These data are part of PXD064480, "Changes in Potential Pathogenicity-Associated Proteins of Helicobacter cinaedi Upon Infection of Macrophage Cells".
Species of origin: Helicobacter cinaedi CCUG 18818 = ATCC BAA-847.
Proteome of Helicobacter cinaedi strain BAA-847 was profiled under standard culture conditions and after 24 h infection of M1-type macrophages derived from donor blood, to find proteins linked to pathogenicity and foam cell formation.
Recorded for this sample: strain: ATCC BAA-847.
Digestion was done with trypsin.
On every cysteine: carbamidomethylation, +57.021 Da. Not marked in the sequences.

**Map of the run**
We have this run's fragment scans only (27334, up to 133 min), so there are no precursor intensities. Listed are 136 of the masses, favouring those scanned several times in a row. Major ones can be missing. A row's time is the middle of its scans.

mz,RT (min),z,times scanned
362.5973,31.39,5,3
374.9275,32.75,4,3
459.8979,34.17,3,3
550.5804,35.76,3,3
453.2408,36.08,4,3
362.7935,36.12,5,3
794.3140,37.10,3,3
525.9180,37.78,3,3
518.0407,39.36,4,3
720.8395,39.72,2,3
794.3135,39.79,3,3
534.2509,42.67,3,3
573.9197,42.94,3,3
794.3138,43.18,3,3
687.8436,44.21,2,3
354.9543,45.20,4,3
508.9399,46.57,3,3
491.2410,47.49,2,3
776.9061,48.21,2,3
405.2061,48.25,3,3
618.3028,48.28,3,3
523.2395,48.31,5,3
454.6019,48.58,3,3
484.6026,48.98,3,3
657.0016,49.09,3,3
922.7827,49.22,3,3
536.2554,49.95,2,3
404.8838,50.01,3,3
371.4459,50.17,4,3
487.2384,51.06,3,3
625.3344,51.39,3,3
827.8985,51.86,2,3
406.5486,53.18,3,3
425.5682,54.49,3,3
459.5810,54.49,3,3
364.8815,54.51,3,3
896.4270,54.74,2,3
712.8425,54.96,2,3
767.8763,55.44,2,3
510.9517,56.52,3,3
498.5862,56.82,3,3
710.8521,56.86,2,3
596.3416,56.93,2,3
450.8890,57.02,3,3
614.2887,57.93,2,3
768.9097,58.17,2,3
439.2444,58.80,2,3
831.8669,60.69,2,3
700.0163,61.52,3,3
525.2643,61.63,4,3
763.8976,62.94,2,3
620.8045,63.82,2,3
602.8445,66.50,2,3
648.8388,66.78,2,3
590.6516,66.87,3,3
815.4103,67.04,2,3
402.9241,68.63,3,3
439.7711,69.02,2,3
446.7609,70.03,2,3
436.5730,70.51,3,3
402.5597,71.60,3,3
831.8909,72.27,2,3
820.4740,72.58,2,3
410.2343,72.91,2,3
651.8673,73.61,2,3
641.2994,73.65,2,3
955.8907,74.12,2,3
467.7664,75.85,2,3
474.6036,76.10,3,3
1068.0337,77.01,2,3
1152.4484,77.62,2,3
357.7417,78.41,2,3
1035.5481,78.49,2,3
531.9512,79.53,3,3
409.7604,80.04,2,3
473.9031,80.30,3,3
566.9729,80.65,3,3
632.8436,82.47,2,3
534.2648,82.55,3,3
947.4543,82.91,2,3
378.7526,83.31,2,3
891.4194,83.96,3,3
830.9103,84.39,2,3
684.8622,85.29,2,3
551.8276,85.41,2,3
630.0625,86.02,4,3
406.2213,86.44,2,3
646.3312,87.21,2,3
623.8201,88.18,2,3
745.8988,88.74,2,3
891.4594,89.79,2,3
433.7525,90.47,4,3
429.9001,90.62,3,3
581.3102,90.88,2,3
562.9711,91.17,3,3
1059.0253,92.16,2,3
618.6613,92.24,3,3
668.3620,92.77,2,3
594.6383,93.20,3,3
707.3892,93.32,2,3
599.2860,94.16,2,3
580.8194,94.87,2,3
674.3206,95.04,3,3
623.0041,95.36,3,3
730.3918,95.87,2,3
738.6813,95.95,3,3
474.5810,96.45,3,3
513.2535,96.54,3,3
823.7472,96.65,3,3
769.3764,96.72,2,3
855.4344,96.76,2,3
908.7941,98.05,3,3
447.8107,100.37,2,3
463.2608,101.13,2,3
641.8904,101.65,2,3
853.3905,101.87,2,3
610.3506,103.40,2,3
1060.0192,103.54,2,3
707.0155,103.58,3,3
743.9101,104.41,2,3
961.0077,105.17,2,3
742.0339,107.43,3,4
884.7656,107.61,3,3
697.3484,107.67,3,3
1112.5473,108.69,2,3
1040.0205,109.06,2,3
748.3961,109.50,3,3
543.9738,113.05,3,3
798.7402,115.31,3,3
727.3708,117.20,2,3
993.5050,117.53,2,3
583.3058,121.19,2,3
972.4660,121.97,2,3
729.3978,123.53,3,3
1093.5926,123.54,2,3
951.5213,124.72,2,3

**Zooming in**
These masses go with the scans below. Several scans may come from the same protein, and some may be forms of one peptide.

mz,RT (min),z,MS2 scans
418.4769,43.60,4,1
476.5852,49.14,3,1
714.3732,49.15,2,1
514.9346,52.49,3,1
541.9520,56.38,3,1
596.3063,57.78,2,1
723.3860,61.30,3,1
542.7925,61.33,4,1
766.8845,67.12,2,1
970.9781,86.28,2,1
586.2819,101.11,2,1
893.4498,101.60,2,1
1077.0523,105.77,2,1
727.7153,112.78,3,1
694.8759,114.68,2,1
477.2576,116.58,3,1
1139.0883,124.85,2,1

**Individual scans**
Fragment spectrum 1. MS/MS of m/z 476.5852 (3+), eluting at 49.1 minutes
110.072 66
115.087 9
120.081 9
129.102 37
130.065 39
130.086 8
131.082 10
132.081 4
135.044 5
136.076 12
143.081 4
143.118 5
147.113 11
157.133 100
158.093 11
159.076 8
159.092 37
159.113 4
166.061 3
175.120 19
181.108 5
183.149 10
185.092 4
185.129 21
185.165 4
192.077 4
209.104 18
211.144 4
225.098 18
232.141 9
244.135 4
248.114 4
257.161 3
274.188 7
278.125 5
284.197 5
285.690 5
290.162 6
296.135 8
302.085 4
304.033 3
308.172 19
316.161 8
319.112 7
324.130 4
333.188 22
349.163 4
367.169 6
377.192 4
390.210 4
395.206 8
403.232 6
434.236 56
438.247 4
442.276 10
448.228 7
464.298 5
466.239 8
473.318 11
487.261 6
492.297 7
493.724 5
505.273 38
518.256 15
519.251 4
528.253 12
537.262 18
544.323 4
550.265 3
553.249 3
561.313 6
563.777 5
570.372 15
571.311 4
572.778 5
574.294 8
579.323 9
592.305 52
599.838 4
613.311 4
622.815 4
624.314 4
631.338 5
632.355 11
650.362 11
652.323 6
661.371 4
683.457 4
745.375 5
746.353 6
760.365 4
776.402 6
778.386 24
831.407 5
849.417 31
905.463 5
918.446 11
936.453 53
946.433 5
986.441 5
Interpretation: AIVAHSAWSATTGR
Conf.: near certain, 99%
Next best: none
Assigned peaks: 175.120: y1; 232.141: y2; 333.188: y3; 434.236: y4; 505.273: y5; 592.305: y6; 778.386: y7; 849.417: y8; 936.453: y9; 537.262: y10^2+; 572.778: y11^2+; 185.129: b2; 284.197: b3; 492.297: b5; 579.323: b6; 650.362: b7; 158.093: y1-17; 316.161: y3-17; 487.261: y5-18; 244.135: y5-18^2+; 574.294: y6-18; 831.407: y8-18; 918.446: y9-18; 528.253: y10-18^2+; 563.777: y11-18^2+; 613.311: y12-18^2+; 561.313: b6-18; 632.355: b7-18; 905.463: b9-18; 157.133: a2; 464.298: a5; 131.082: internal SA-28; 159.076: internal SA; 181.108: internal AH-28; 209.104: internal AH; 225.098: internal HS; 278.125: internal AHS-18; 296.135: internal AHS; 308.172: internal VAH; 395.206: internal VAHS; 110.072: imm H; 159.092: imm W

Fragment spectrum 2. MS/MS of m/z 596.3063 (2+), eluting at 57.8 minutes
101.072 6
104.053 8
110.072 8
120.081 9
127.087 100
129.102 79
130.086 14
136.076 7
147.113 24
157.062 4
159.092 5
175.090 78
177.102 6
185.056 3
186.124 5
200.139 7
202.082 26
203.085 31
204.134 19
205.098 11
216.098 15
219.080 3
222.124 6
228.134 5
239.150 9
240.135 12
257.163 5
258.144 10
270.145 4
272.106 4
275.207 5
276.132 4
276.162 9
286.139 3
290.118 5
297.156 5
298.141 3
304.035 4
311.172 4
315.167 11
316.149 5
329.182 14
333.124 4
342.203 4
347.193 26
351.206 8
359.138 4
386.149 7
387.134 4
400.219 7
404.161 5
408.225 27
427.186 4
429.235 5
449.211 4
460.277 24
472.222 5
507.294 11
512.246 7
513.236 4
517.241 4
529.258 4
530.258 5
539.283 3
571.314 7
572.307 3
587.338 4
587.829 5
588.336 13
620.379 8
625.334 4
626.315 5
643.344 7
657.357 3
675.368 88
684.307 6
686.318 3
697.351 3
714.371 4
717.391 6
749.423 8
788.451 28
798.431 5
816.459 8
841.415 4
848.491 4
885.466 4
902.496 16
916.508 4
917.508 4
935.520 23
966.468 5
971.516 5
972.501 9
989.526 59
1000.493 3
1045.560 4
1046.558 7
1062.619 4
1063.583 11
Interpretation: AMSNISQLAEK
Conf.: near certain, 99%
Next best: none
Assigned peaks: 147.113: y1; 347.193: y3; 460.277: y4; 588.336: y5; 675.368: y6; 788.451: y7; 902.496: y8; 989.526: y9; 203.085: b2; 290.118: b3; 404.161: b4; 517.241: b5; 129.102: y1-18; 130.086: y1-17; 258.144: y2-18; 329.182: y3-18; 571.314: y5-17; 657.357: y6-18; 885.466: y8-17; 971.516: y9-18; 972.501: y9-17; 272.106: b3-18; 386.149: b4-18; 387.134: b4-17; 175.090: a2; 200.139: internal NI-28; 202.082: internal SN; 216.098: internal SQ; 219.080: internal MS; 228.134: internal NI; 297.156: internal SNI-18; 315.167: internal SNI; 333.124: internal MSN; 400.219: internal SQLA; 101.072: imm Q; 104.053: imm M
Another precursor seems to contribute: KQSVELVGFGK, charge 2, m/z 596.34; its peaks: 204.134: y2; 257.163: b2; 351.206: y3; 408.225: y4; 507.294: y5; 572.307: b5; 620.379: y6; 749.423: y7; 848.491: y8; 935.520: y9; 1063.583: y10

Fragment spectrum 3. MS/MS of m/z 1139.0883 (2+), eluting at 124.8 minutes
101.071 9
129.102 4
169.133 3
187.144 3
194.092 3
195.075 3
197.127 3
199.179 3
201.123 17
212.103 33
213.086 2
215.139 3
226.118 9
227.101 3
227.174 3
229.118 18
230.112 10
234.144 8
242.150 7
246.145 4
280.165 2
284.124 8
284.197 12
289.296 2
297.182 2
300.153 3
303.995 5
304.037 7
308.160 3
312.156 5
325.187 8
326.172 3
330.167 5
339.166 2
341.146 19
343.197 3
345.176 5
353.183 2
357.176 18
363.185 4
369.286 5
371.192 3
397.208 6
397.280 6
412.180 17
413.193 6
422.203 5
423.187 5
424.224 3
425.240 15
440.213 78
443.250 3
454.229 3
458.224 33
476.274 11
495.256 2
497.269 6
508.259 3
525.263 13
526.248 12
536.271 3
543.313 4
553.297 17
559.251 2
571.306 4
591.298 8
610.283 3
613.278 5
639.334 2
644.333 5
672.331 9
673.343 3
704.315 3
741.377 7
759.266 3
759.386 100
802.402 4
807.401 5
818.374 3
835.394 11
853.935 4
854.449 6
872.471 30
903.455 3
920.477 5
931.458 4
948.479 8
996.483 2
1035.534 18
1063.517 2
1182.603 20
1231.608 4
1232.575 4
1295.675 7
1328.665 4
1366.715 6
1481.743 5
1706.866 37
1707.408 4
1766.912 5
Interpretation: DLQTLPQDALFYLPADLESK
Conf.: near certain, 99%
Next best: none
Assigned peaks: 234.144: y2; 363.185: y3; 476.274: y4; 591.298: y5; 759.386: y7; 872.471: y8; 1035.534: y9; 1182.603: y10; 1295.675: y11; 1366.715: y12; 1481.743: y13; 741.377: y13^2+; 1706.866: y15; 853.935: y15^2+; 229.118: b2; 357.176: b3; 458.224: b4; 571.306: b5; 129.102: y1-18; 345.176: y3-18; 339.166: b3-18; 440.213: b4-18; 553.297: b5-18; 201.123: a2; 543.313: a5; 187.144: internal TL-28; 197.127: internal TL-18; 212.103: internal QT-18; 215.139: internal TL; 226.118: internal PQ; 230.112: internal QT; 242.150: internal LQ; 284.124: internal PAD; 300.153: internal DAL; 312.156: internal LES-18; 325.187: internal LQT-18; 330.167: internal LES; 341.146: internal PQD; 343.197: internal LQT; 397.208: internal LPAD; 412.180: internal PQDA; 424.224: internal LFY; 454.229: internal LPQD; 495.256: internal ALFY; 525.263: internal PQDAL; 526.248: internal PADLE; 613.278: internal PADLES; 672.331: internal PQDALF; 101.071: imm Q

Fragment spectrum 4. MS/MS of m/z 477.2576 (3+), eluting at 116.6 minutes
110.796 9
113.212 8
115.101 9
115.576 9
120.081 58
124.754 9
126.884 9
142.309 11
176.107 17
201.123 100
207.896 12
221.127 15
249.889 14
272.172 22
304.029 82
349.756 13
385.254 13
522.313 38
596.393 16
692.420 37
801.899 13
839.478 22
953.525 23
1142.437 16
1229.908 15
Interpretation: DIFTNFGIHLPR
Conf.: near certain, 99%
Next best: none
Assigned peaks: 272.172: y2; 385.254: y3; 522.313: y4; 692.420: y6; 839.478: y7; 953.525: y8; 201.123: a2; 120.081: imm F

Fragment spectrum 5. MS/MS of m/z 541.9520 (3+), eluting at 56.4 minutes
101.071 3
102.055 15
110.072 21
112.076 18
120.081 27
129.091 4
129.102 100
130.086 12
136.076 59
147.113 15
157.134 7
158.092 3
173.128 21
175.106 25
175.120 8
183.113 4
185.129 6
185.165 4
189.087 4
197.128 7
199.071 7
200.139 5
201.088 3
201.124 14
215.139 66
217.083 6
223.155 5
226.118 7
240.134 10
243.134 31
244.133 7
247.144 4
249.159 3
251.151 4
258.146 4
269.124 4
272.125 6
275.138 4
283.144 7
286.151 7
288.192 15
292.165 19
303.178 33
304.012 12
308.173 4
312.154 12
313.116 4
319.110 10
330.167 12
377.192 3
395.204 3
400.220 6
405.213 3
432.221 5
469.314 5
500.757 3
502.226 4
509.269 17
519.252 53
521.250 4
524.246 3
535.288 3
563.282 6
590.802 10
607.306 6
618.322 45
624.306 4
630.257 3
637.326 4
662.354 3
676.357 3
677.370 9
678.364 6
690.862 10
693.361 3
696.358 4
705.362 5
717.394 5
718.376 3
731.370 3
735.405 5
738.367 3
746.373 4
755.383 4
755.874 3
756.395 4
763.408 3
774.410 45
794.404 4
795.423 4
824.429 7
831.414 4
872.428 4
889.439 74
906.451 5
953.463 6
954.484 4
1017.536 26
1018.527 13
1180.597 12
Interpretation: LESLYKDGVVSEQR picked at isotope +1
Conf.: very likely, 90%
Next best: none
Assigned peaks: 175.120: y1; 303.178: y2; 432.221: y3; 519.252: y4; 618.322: y5; 717.394: y6; 774.410: y7; 889.439: y8; 1017.536: y9; 509.269: y9^2+; 1180.597: y10; 590.802: y10^2+; 690.862: y12^2+; 755.383: y13^2+; 243.134: b2; 330.167: b3; 906.451: b8; 158.092: y1-17; 286.151: y2-17; 502.226: y4-17; 756.395: y7-18; 500.757: y9-17^2+; 746.373: y13-18^2+; 312.154: b3-18; 215.139: a2; 173.128: internal SL-28; 183.113: internal SL-18; 189.087: internal ES-28; 199.071: internal ES-18; 201.124: internal SL; 217.083: internal ES; 272.125: internal DGV; 292.165: internal YK; 400.220: internal KDGV; 101.071: imm Q; 102.055: imm E; 136.076: imm Y

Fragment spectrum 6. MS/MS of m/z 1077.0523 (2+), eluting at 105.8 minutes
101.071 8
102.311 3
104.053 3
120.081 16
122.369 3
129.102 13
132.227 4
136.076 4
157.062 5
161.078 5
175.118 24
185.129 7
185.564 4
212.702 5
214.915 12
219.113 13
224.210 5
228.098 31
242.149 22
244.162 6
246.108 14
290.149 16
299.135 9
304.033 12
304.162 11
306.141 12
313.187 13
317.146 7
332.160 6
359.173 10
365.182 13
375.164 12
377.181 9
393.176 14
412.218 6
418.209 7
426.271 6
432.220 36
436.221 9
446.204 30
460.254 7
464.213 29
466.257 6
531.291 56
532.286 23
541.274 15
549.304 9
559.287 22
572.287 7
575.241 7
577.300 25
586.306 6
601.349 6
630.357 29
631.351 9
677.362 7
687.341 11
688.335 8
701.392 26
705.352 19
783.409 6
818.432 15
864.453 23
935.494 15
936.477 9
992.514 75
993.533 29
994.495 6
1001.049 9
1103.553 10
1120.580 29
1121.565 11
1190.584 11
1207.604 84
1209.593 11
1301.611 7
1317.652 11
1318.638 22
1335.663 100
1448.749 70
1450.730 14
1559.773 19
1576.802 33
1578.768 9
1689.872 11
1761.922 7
Interpretation: SSAFALQIQSQGAYAVVQER
Conf.: near certain, 99%
Next best: none
Assigned peaks: 175.118: y1; 304.162: y2; 432.220: y3; 531.291: y4; 630.357: y5; 701.392: y6; 864.453: y7; 935.494: y8; 992.514: y9; 1120.580: y10; 1207.604: y11; 1335.663: y12; 1448.749: y13; 1576.802: y14; 1689.872: y15; 246.108: b3; 393.176: b4; 464.213: b5; 577.300: b6; 705.352: b7; 818.432: b8; 1103.553: y10-17; 1190.584: y11-17; 1317.652: y12-18; 1318.638: y12-17; 1559.773: y14-17; 157.062: b2-18; 228.098: b3-18; 375.164: b4-18; 446.204: b5-18; 559.287: b6-18; 687.341: b7-18; 688.335: b7-17; 365.182: a4; 436.221: a5; 549.304: a6; 677.362: a7; 185.129: internal AL; 219.113: internal AF; 242.149: internal LQ; 290.149: internal AFA; 306.141: internal SAF; 313.187: internal ALQ; 377.181: internal SAFA; 426.271: internal ALQI; 460.254: internal FALQ; 101.071: imm Q; 120.081: imm F; 136.076: imm Y

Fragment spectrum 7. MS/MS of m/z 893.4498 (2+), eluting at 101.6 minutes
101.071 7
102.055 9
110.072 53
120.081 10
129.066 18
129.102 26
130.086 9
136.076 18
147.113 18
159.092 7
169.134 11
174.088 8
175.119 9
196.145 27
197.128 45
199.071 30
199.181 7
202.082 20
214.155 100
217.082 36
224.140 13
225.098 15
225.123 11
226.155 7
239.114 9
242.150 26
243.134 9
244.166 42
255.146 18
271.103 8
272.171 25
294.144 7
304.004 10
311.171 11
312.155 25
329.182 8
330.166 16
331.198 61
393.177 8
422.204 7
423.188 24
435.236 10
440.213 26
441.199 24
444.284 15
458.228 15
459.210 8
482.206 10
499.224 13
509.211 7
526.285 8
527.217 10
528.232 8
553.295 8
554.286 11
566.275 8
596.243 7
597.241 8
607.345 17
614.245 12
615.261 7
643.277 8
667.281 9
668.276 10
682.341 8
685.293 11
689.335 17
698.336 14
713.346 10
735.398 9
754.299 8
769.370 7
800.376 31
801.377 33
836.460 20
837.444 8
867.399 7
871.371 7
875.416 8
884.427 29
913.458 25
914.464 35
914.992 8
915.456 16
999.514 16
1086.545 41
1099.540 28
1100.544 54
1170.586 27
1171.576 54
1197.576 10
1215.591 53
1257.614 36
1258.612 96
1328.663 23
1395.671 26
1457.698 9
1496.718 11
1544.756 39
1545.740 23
Interpretation: QISEIESYTQYISPK
Conf.: near certain, 99%
Next best: none
Assigned peaks: 147.113: y1; 244.166: y2; 331.198: y3; 444.284: y4; 607.345: y5; 735.398: y6; 836.460: y7; 999.514: y8; 1086.545: y9; 1215.591: y10; 1328.663: y11; 1544.756: y13; 242.150: b2; 329.182: b3; 458.228: b4; 129.102: y1-18; 130.086: y1-17; 226.155: y2-18; 1197.576: y10-18; 224.140: b2-18; 225.123: b2-17; 311.171: b3-18; 312.155: b3-17; 440.213: b4-18; 441.199: b4-17; 553.295: b5-18; 554.286: b5-17; 682.341: b6-18; 769.370: b7-18; 101.071: a1; 214.155: a2; 330.166: internal ISE; 393.177: internal YTQ; 459.210: internal SEIE; 102.055: imm E; 136.076: imm Y
Another precursor seems to contribute: NSSTHSAWLSFMYPR, charge 2, m/z 892.42; its peaks: 175.119: y1; 202.082: b2; 272.171: y2; 435.236: y3; 566.275: y4; 685.293: b7; 713.346: y5; 800.376: y6; 871.371: b8; 913.458: y7; 1099.540: y8; 1257.614: y10

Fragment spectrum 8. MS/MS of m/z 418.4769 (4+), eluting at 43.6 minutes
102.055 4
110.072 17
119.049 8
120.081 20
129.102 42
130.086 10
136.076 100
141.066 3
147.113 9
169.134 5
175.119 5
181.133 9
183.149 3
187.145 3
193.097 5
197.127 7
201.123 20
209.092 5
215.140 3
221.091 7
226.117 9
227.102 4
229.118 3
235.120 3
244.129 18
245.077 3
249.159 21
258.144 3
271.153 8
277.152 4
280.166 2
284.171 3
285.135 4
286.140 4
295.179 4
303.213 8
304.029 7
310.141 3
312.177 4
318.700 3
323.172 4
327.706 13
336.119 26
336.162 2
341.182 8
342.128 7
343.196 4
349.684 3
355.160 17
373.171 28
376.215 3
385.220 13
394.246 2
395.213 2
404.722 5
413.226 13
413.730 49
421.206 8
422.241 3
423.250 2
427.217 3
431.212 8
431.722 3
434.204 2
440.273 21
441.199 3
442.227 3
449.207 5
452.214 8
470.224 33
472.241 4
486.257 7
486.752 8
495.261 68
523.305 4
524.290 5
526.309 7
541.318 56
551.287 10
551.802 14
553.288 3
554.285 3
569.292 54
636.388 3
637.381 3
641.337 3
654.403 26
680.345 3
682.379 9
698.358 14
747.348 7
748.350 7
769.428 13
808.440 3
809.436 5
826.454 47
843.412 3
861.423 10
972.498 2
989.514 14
Interpretation: KDEPVIYGDITHRK
Conf.: near certain, 99%
Next best: none
Assigned peaks: 147.113: y1; 303.213: y2; 440.273: y3; 541.318: y4; 654.403: y5; 327.706: y5^2+; 769.428: y6; 385.220: y6^2+; 826.454: y7; 413.730: y7^2+; 989.514: y8; 495.261: y8^2+; 551.802: y9^2+; 244.129: b2; 373.171: b3; 470.224: b4; 569.292: b5; 682.379: b6; 129.102: y1-18; 130.086: y1-17; 423.250: y3-17; 523.305: y4-18; 524.290: y4-17; 636.388: y5-18; 637.381: y5-17; 318.700: y5-18^2+; 376.215: y6-18^2+; 808.440: y7-18; 404.722: y7-18^2+; 972.498: y8-17; 486.257: y8-18^2+; 486.752: y8-17^2+; 226.117: b2-18; 227.102: b2-17; 355.160: b3-18; 452.214: b4-18; 551.287: b5-18; 442.227: a4; 169.134: internal PV-28; 187.145: internal IT-28; 193.097: internal YG-28; 197.127: internal PV; 201.123: internal DI-28; 215.140: internal IT; 221.091: internal YG; 229.118: internal DI; 245.077: internal DE; 249.159: internal IY-28; 277.152: internal IY; 286.140: internal GDI; 336.119: internal YGD; 342.128: internal DEP; 395.213: internal THR; 441.199: internal DEPV; 102.055: imm E; 110.072: imm H; 136.076: imm Y

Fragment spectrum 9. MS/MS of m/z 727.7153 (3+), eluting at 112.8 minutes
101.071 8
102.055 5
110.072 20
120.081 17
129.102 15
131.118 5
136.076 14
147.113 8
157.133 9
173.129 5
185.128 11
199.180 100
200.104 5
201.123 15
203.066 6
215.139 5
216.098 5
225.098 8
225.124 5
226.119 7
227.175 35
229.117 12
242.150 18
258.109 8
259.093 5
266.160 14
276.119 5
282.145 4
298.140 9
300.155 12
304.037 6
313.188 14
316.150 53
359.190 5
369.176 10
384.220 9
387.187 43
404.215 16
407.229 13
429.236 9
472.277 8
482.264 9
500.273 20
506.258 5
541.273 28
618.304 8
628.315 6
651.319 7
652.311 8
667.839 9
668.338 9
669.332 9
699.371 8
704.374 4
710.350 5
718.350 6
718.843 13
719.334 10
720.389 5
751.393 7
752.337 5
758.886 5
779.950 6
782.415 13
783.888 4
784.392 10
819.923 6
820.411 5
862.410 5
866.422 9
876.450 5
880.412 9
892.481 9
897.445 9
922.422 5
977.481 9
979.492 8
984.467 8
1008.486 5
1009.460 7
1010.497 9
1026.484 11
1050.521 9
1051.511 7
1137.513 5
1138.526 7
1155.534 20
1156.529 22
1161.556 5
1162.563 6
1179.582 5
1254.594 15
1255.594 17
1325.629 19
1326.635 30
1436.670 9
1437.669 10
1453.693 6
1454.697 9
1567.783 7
Interpretation: ILSDLALQAVEEDIQHKQE picked at isotope +2
Conf.: near certain, 98%
Next best: none
Assigned peaks: 276.119: y2; 404.215: y3; 541.273: y4; 669.332: y5; 782.415: y6; 897.445: y7; 1026.484: y8; 1155.534: y9; 1254.594: y10; 1325.629: y11; 1453.693: y12; 783.888: y13^2+; 227.175: b2; 429.236: b4; 258.109: y2-18; 259.093: y2-17; 387.187: y3-17; 651.319: y5-18; 652.311: y5-17; 880.412: y7-17; 1008.486: y8-18; 1009.460: y8-17; 1137.513: y9-18; 1436.670: y12-17; 718.350: y12-18^2+; 718.843: y12-17^2+; 199.180: a2; 298.140: internal LSD-18; 300.155: internal DLA; 313.188: internal ALQ; 316.150: internal LSD; 101.071: imm Q; 102.055: imm E; 110.072: imm H; 784.392: y13^2+ M+1; 1138.526: y9-18 M+1; 1156.529: y9 M+1; 1255.594: y10 M+1; 1326.635: y11 M+1; 1437.669: y12-17 M+1; 1454.697: y12 M+1

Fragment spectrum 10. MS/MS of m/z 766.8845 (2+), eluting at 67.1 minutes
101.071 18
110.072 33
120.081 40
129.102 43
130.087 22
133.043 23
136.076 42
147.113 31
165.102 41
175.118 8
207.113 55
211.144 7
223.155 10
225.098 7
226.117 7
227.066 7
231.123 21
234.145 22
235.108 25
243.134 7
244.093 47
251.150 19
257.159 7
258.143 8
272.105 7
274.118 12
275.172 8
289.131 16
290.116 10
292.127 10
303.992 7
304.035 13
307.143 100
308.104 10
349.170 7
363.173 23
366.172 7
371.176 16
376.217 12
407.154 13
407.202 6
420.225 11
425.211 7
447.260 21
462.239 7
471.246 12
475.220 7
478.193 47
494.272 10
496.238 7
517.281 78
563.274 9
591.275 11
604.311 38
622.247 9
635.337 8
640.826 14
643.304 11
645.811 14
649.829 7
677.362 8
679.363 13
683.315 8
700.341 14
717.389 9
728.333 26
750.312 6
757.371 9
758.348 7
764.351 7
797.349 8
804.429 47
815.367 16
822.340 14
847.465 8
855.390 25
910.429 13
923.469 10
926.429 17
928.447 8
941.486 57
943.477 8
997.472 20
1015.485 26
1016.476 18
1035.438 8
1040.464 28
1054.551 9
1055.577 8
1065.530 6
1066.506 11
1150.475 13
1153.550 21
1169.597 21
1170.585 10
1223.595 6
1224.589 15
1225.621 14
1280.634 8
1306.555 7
Interpretation: AYQDIHSLSPLCK picked at isotope +1
Conf.: near certain, 99%
Next best: none
Assigned peaks: 147.113: y1; 307.143: y2; 420.225: y3; 517.281: y4; 604.311: y5; 717.389: y6; 804.429: y7; 941.486: y8; 471.246: y8^2+; 1169.597: y10; 235.108: b2; 478.193: b4; 591.275: b5; 728.333: b6; 815.367: b7; 928.447: b8; 1015.485: b9; 1225.621: b11; 129.102: y1-18; 130.087: y1-17; 289.131: y2-18; 290.116: y2-17; 923.469: y8-18; 462.239: y8-18^2+; 1280.634: y11-17; 640.826: y11-17^2+; 797.349: b7-18; 910.429: b8-18; 997.472: b9-18; 207.113: a2; 700.341: a6; 757.371: precursor-18^2+; 211.144: internal PL; 223.155: internal IH-28; 225.098: internal HS; 244.093: internal QD; 251.150: internal IH; 292.127: internal YQ; 371.176: internal PLC; 407.154: internal YQD; 425.211: internal HSLS; 101.071: imm Q; 110.072: imm H; 133.043: imm C(cam); 136.076: imm Y

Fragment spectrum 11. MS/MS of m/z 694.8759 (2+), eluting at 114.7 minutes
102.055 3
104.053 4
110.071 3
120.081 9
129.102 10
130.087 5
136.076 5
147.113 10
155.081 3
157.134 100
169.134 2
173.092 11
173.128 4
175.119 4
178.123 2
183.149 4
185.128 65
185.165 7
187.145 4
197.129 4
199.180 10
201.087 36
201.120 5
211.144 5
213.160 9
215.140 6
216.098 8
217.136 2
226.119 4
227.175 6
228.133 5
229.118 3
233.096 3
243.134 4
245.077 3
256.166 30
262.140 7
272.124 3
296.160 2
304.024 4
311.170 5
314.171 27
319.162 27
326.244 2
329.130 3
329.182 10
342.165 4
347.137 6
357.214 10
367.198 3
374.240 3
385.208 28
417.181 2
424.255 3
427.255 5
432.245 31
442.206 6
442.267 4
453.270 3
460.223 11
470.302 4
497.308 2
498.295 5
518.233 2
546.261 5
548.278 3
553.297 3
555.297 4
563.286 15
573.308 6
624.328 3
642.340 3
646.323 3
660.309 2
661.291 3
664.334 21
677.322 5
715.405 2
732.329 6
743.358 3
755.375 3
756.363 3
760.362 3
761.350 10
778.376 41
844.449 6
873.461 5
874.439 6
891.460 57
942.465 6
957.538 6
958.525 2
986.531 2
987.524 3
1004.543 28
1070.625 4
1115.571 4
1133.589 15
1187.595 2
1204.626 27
Interpretation: AIAEIINTMIGDK
Conf.: near certain, 99%
Next best: none
Assigned peaks: 147.113: y1; 262.140: y2; 319.162: y3; 432.245: y4; 563.286: y5; 664.334: y6; 778.376: y7; 891.460: y8; 1004.543: y9; 1133.589: y10; 1204.626: y11; 185.128: b2; 256.166: b3; 385.208: b4; 498.295: b5; 129.102: y1-18; 130.087: y1-17; 546.261: y5-17; 646.323: y6-18; 760.362: y7-18; 761.350: y7-17; 874.439: y8-17; 986.531: y9-18; 987.524: y9-17; 1115.571: y10-18; 1187.595: y11-17; 367.198: b4-18; 157.134: a2; 357.214: a4; 173.092: internal AE-28; 199.180: internal II-28; 201.087: internal AE; 215.140: internal EI-28; 216.098: internal NT; 227.175: internal II; 228.133: internal IN; 233.096: internal TM; 243.134: internal EI; 296.160: internal IAE-18; 311.170: internal INT-18; 314.171: internal IAE; 329.130: internal NTM-18; 329.182: internal INT; 347.137: internal NTM; 417.181: internal MIGD; 427.255: internal IAEI; 442.267: internal IINT; 460.223: internal INTM; 102.055: imm E; 104.053: imm M

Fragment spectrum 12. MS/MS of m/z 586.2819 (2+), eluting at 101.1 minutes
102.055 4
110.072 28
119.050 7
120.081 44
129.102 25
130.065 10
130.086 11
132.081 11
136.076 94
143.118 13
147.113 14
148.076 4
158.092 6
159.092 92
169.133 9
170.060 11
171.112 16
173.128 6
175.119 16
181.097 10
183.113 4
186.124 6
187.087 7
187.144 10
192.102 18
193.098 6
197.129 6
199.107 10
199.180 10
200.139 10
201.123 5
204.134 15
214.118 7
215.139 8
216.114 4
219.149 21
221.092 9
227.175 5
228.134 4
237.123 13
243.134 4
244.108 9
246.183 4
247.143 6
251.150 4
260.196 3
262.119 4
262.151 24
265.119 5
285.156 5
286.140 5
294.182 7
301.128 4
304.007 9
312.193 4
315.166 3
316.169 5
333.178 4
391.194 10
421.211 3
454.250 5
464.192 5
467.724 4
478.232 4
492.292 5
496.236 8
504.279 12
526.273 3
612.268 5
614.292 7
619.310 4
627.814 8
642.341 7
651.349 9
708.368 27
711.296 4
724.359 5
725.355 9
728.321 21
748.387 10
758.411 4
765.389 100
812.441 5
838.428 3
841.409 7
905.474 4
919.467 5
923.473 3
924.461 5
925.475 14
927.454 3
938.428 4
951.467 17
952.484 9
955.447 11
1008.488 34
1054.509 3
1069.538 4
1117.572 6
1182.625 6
Interpretation: YGWGGFLESR
Conf.: near certain, 99%
Next best: none
Assigned peaks: 175.119: y1; 262.151: y2; 391.194: y3; 504.279: y4; 651.349: y5; 708.368: y6; 765.389: y7; 951.467: y8; 1008.488: y9; 221.092: b2; 464.192: b4; 158.092: y1-17; 467.724: y8-17^2+; 496.236: y9-17^2+; 193.098: a2; 215.139: internal LE-28; 216.114: internal GW-28; 243.134: internal LE; 244.108: internal GW; 262.119: internal GGF; 301.128: internal GWG; 102.055: imm E; 120.081: imm F; 136.076: imm Y; 159.092: imm W

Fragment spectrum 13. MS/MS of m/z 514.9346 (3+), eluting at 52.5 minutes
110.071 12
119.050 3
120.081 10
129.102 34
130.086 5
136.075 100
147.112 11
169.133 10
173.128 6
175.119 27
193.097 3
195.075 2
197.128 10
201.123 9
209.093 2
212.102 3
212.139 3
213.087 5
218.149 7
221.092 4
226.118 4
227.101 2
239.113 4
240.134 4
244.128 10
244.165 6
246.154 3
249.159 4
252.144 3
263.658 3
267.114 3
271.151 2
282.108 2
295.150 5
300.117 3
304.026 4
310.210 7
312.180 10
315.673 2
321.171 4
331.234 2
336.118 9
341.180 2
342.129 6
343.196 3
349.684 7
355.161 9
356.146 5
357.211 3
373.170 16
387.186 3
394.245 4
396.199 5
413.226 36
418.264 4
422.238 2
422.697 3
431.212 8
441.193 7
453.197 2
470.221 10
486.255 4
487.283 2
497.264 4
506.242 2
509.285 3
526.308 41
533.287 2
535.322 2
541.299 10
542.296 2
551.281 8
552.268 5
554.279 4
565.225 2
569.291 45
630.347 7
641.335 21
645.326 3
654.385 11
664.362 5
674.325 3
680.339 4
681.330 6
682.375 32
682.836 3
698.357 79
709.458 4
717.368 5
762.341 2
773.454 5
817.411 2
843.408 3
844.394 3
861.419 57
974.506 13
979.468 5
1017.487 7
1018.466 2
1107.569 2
Against scan 8, this peptide measures about 128.10 Da lighter. The peaks in common include scan 8's b2, b3, b4, b5 and b6. Moved by the same mass, divided by the ion's charge: that scan's y2 to 175.119 (y1 here), y3 to 312.180 (y2 here), y4 to 413.226 (y3 here), y5 to 526.308 (y4 here), y5^2+ to 263.658 (y4^2+ here).
Interpretation: KDEPVIYGDITHR
Conf.: near certain, 99%
Next best: none
Assigned peaks: 175.119: y1; 312.180: y2; 413.226: y3; 526.308: y4; 263.658: y4^2+; 641.335: y5; 321.171: y5^2+; 698.357: y6; 349.684: y6^2+; 861.419: y7; 431.212: y7^2+; 974.506: y8; 244.128: b2; 373.170: b3; 470.221: b4; 569.291: b5; 682.375: b6; 1017.487: b9; 295.150: y2-17; 396.199: y3-17; 509.285: y4-17; 680.339: y6-18; 681.330: y6-17; 843.408: y7-18; 844.394: y7-17; 422.697: y7-17^2+; 226.118: b2-18; 227.101: b2-17; 355.161: b3-18; 356.146: b3-17; 453.197: b4-17; 551.281: b5-18; 552.268: b5-17; 664.362: b6-18; 541.299: a5; 654.385: a6; 169.133: internal PV-28; 193.097: internal YG-28; 197.128: internal PV; 221.092: internal YG; 239.113: internal TH; 310.210: internal PVI; 336.118: internal YGD; 342.129: internal DEP; 387.186: internal GDIT; 645.326: internal PVIYGD; 110.071: imm H; 136.075: imm Y

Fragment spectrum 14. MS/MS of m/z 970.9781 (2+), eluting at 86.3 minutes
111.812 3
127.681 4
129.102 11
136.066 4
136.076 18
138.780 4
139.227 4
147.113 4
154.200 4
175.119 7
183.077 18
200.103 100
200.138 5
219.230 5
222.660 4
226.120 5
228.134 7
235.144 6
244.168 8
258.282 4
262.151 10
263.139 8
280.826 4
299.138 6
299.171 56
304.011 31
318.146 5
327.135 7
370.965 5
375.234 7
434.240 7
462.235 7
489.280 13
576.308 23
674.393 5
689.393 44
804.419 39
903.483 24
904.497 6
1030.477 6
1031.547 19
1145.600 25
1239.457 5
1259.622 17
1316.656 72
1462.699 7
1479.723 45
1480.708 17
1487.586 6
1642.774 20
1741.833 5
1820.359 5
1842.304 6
Interpretation: AQVYYGNNQVDLSNLSR
Conf.: near certain, 99%
Next best: none
Assigned peaks: 175.119: y1; 262.151: y2; 375.234: y3; 489.280: y4; 576.308: y5; 689.393: y6; 804.419: y7; 903.483: y8; 1031.547: y9; 1145.600: y10; 1259.622: y11; 1316.656: y12; 1479.723: y13; 1642.774: y14; 1741.833: y15; 200.103: b2; 299.171: b3; 462.235: b4; 1462.699: y13-17; 183.077: b2-17; 434.240: a4; 200.138: internal QV-28; 228.134: internal QV; 235.144: internal VY-28; 263.139: internal VY; 299.138: internal YY-28; 327.135: internal YY; 136.076: imm Y

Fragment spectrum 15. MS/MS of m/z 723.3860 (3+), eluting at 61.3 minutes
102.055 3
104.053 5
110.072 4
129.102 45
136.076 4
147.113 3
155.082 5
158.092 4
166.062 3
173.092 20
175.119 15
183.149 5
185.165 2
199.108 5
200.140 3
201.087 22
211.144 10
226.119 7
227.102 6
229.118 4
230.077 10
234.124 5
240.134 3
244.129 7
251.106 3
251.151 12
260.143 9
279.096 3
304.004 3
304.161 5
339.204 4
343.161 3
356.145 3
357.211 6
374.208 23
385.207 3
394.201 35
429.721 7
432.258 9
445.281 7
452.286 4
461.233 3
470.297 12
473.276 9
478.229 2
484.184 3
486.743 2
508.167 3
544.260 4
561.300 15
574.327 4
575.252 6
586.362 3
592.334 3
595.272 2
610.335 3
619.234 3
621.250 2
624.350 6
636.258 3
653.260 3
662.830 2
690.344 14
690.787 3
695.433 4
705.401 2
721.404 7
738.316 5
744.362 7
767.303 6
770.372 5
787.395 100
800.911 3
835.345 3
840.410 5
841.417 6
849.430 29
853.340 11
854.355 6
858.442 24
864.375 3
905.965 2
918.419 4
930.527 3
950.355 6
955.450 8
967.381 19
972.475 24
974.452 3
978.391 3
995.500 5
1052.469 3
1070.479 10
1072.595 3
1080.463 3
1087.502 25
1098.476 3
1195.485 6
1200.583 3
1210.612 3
Interpretation: IDKIPLYNSQHHFISQAR picked at isotope +1
Conf.: near certain, 99%
Next best: none
Assigned peaks: 175.119: y1; 374.208: y3; 574.327: y5; 721.404: y6; 858.442: y7; 995.500: y8; 1210.612: y10; 662.830: y11^2+; 744.362: y12^2+; 800.911: y13^2+; 849.430: y14^2+; 905.965: y15^2+; 229.118: b2; 357.211: b3; 470.297: b4; 158.092: y1-17; 841.417: y7-17; 840.410: y14-18^2+; 339.204: b3-18; 452.286: b4-18; 478.229: internal LYNS; 110.072: imm H; 136.076: imm Y

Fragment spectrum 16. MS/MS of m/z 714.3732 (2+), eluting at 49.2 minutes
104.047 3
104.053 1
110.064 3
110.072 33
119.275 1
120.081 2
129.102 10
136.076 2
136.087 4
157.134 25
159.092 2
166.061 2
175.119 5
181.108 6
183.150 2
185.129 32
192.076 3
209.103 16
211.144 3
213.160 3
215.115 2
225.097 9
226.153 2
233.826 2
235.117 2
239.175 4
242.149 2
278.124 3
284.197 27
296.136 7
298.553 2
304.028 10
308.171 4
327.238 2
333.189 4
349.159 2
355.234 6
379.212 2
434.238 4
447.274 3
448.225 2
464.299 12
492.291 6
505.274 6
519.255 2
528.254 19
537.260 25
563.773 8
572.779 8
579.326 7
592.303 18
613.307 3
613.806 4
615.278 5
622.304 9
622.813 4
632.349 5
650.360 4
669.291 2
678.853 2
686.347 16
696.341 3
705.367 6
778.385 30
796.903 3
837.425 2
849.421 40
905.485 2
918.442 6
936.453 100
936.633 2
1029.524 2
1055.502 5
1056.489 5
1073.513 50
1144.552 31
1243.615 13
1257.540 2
The same neutral mass as scan 1, in a different charge state and at about the same time. The peaks in common include that scan's y4, y5, y6, y7, y8, y9, y10^2+ and y11^2+.
Interpretation: AIVAHSAWSATTGR
Conf.: near certain, 99%
Next best: none
Assigned peaks: 175.119: y1; 333.189: y3; 434.238: y4; 505.274: y5; 592.303: y6; 778.385: y7; 849.421: y8; 936.453: y9; 1073.513: y10; 537.260: y10^2+; 1144.552: y11; 572.779: y11^2+; 1243.615: y12; 678.853: y13^2+; 185.129: b2; 284.197: b3; 355.234: b4; 492.291: b5; 579.326: b6; 650.360: b7; 215.115: y2-17; 918.442: y9-18; 1055.502: y10-18; 1056.489: y10-17; 528.254: y10-18^2+; 563.773: y11-18^2+; 613.307: y12-18^2+; 613.806: y12-17^2+; 632.349: b7-18; 157.134: a2; 327.238: a4; 464.299: a5; 705.367: precursor-18^2+; 181.108: internal AH-28; 209.103: internal AH; 213.160: internal IV; 225.097: internal HS; 278.124: internal AHS-18; 296.136: internal AHS; 308.171: internal VAH; 110.072: imm H; 159.092: imm W

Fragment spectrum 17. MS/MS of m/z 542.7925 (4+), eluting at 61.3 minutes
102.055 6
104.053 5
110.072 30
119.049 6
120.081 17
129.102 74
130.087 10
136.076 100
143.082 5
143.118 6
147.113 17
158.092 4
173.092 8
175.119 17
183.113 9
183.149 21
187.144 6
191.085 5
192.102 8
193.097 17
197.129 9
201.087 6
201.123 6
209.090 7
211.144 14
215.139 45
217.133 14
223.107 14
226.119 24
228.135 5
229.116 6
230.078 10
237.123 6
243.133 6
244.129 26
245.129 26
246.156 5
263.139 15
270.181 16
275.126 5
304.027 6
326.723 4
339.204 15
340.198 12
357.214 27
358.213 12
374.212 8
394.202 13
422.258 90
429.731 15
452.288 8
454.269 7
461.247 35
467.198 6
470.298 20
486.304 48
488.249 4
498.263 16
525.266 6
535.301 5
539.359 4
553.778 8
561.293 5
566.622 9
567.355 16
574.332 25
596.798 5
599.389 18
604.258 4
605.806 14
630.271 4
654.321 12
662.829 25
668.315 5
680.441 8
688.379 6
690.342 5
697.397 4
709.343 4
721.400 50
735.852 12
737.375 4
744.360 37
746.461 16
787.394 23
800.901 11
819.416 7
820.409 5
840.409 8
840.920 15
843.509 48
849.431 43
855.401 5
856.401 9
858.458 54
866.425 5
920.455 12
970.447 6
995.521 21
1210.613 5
Interpretation: IDKIPLYNSQHHFISQAR picked at isotope +1
Conf.: near certain, 99%
Next best: none
Assigned peaks: 175.119: y1; 246.156: y2; 374.212: y3; 461.247: y4; 574.332: y5; 721.400: y6; 858.458: y7; 429.731: y7^2+; 995.521: y8; 498.263: y8^2+; 1210.613: y10; 605.806: y10^2+; 662.829: y11^2+; 744.360: y12^2+; 800.901: y13^2+; 849.431: y14^2+; 566.622: y14^3+; 229.116: b2; 357.214: b3; 470.298: b4; 567.355: b5; 680.441: b6; 843.509: b7; 422.258: b7^2+; 158.092: y1-17; 553.778: y9-17^2+; 596.798: y10-18^2+; 654.321: y11-17^2+; 735.852: y12-17^2+; 840.920: y14-17^2+; 339.204: b3-18; 452.288: b4-18; 201.123: a2; 539.359: a5; 183.149: internal IP-28; 211.144: internal IP; 244.129: internal DK; 275.126: internal HH; 454.269: internal DKIP; 467.198: internal NSQH; 488.249: internal PLYN; 110.072: imm H; 120.081: imm F; 136.076: imm Y

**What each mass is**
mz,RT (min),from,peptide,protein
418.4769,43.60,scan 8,KDEPVIYGDITHRK,kefB
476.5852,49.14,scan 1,AIVAHSAWSATTGR,Cell wall-associated hydrolase (A0AAI8MNL4)
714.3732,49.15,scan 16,AIVAHSAWSATTGR,Cell wall-associated hydrolase (A0AAI8MNL4)
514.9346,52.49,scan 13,KDEPVIYGDITHR,kefB
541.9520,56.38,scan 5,LESLYKDGVVSEQR picked at isotope +1,-
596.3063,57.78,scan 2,AMSNISQLAEK,Cell wall-associated hydrolase (A0AAI8MNL4)
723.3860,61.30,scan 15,IDKIPLYNSQHHFISQAR picked at isotope +1,Cell wall-associated hydrolase (A0AAI8MNL4)
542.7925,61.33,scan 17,IDKIPLYNSQHHFISQAR picked at isotope +1,Cell wall-associated hydrolase (A0AAI8MNL4)
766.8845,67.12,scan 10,AYQDIHSLSPLCK picked at isotope +1,kefB
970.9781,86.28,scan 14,AQVYYGNNQVDLSNLSR,Cell wall-associated hydrolase (A0AAI8MNL4)
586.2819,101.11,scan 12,YGWGGFLESR,Cell wall-associated hydrolase (A0AAI8MNL4)
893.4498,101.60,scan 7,QISEIESYTQYISPK,Cell wall-associated hydrolase (A0AAI8MNL4)
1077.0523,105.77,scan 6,SSAFALQIQSQGAYAVVQER,kefB
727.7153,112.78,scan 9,ILSDLALQAVEEDIQHKQE picked at isotope +2,kefB
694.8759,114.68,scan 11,AIAEIINTMIGDK,Cell wall-associated hydrolase (A0AAI8MNL4)
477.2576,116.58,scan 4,DIFTNFGIHLPR,Cell wall-associated hydrolase (A0AAI8MNL4)
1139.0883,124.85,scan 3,DLQTLPQDALFYLPADLESK,Cell wall-associated hydrolase (A0AAI8MNL4)

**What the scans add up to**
- Scans 1, 2, 3, 4, 7, 11, 12, 14, 15, 16 and 17: 9 peptides of Cell wall-associated hydrolase (HCBAA847_0974, A0AAI8MNL4). These scans cover residues 33-52, 214-246, 298-320, 328-339, 343-359, 394-407 and 443-453 of its 465 residues.
- Scans 6, 8, 9, 10 and 13: 5 peptides of Glutathione-regulated potassium-efflux system protein (kefB, A0AAI8MPT9). These scans cover residues 467-480, 506-518, 525-544 and 550-568 of its 568 residues.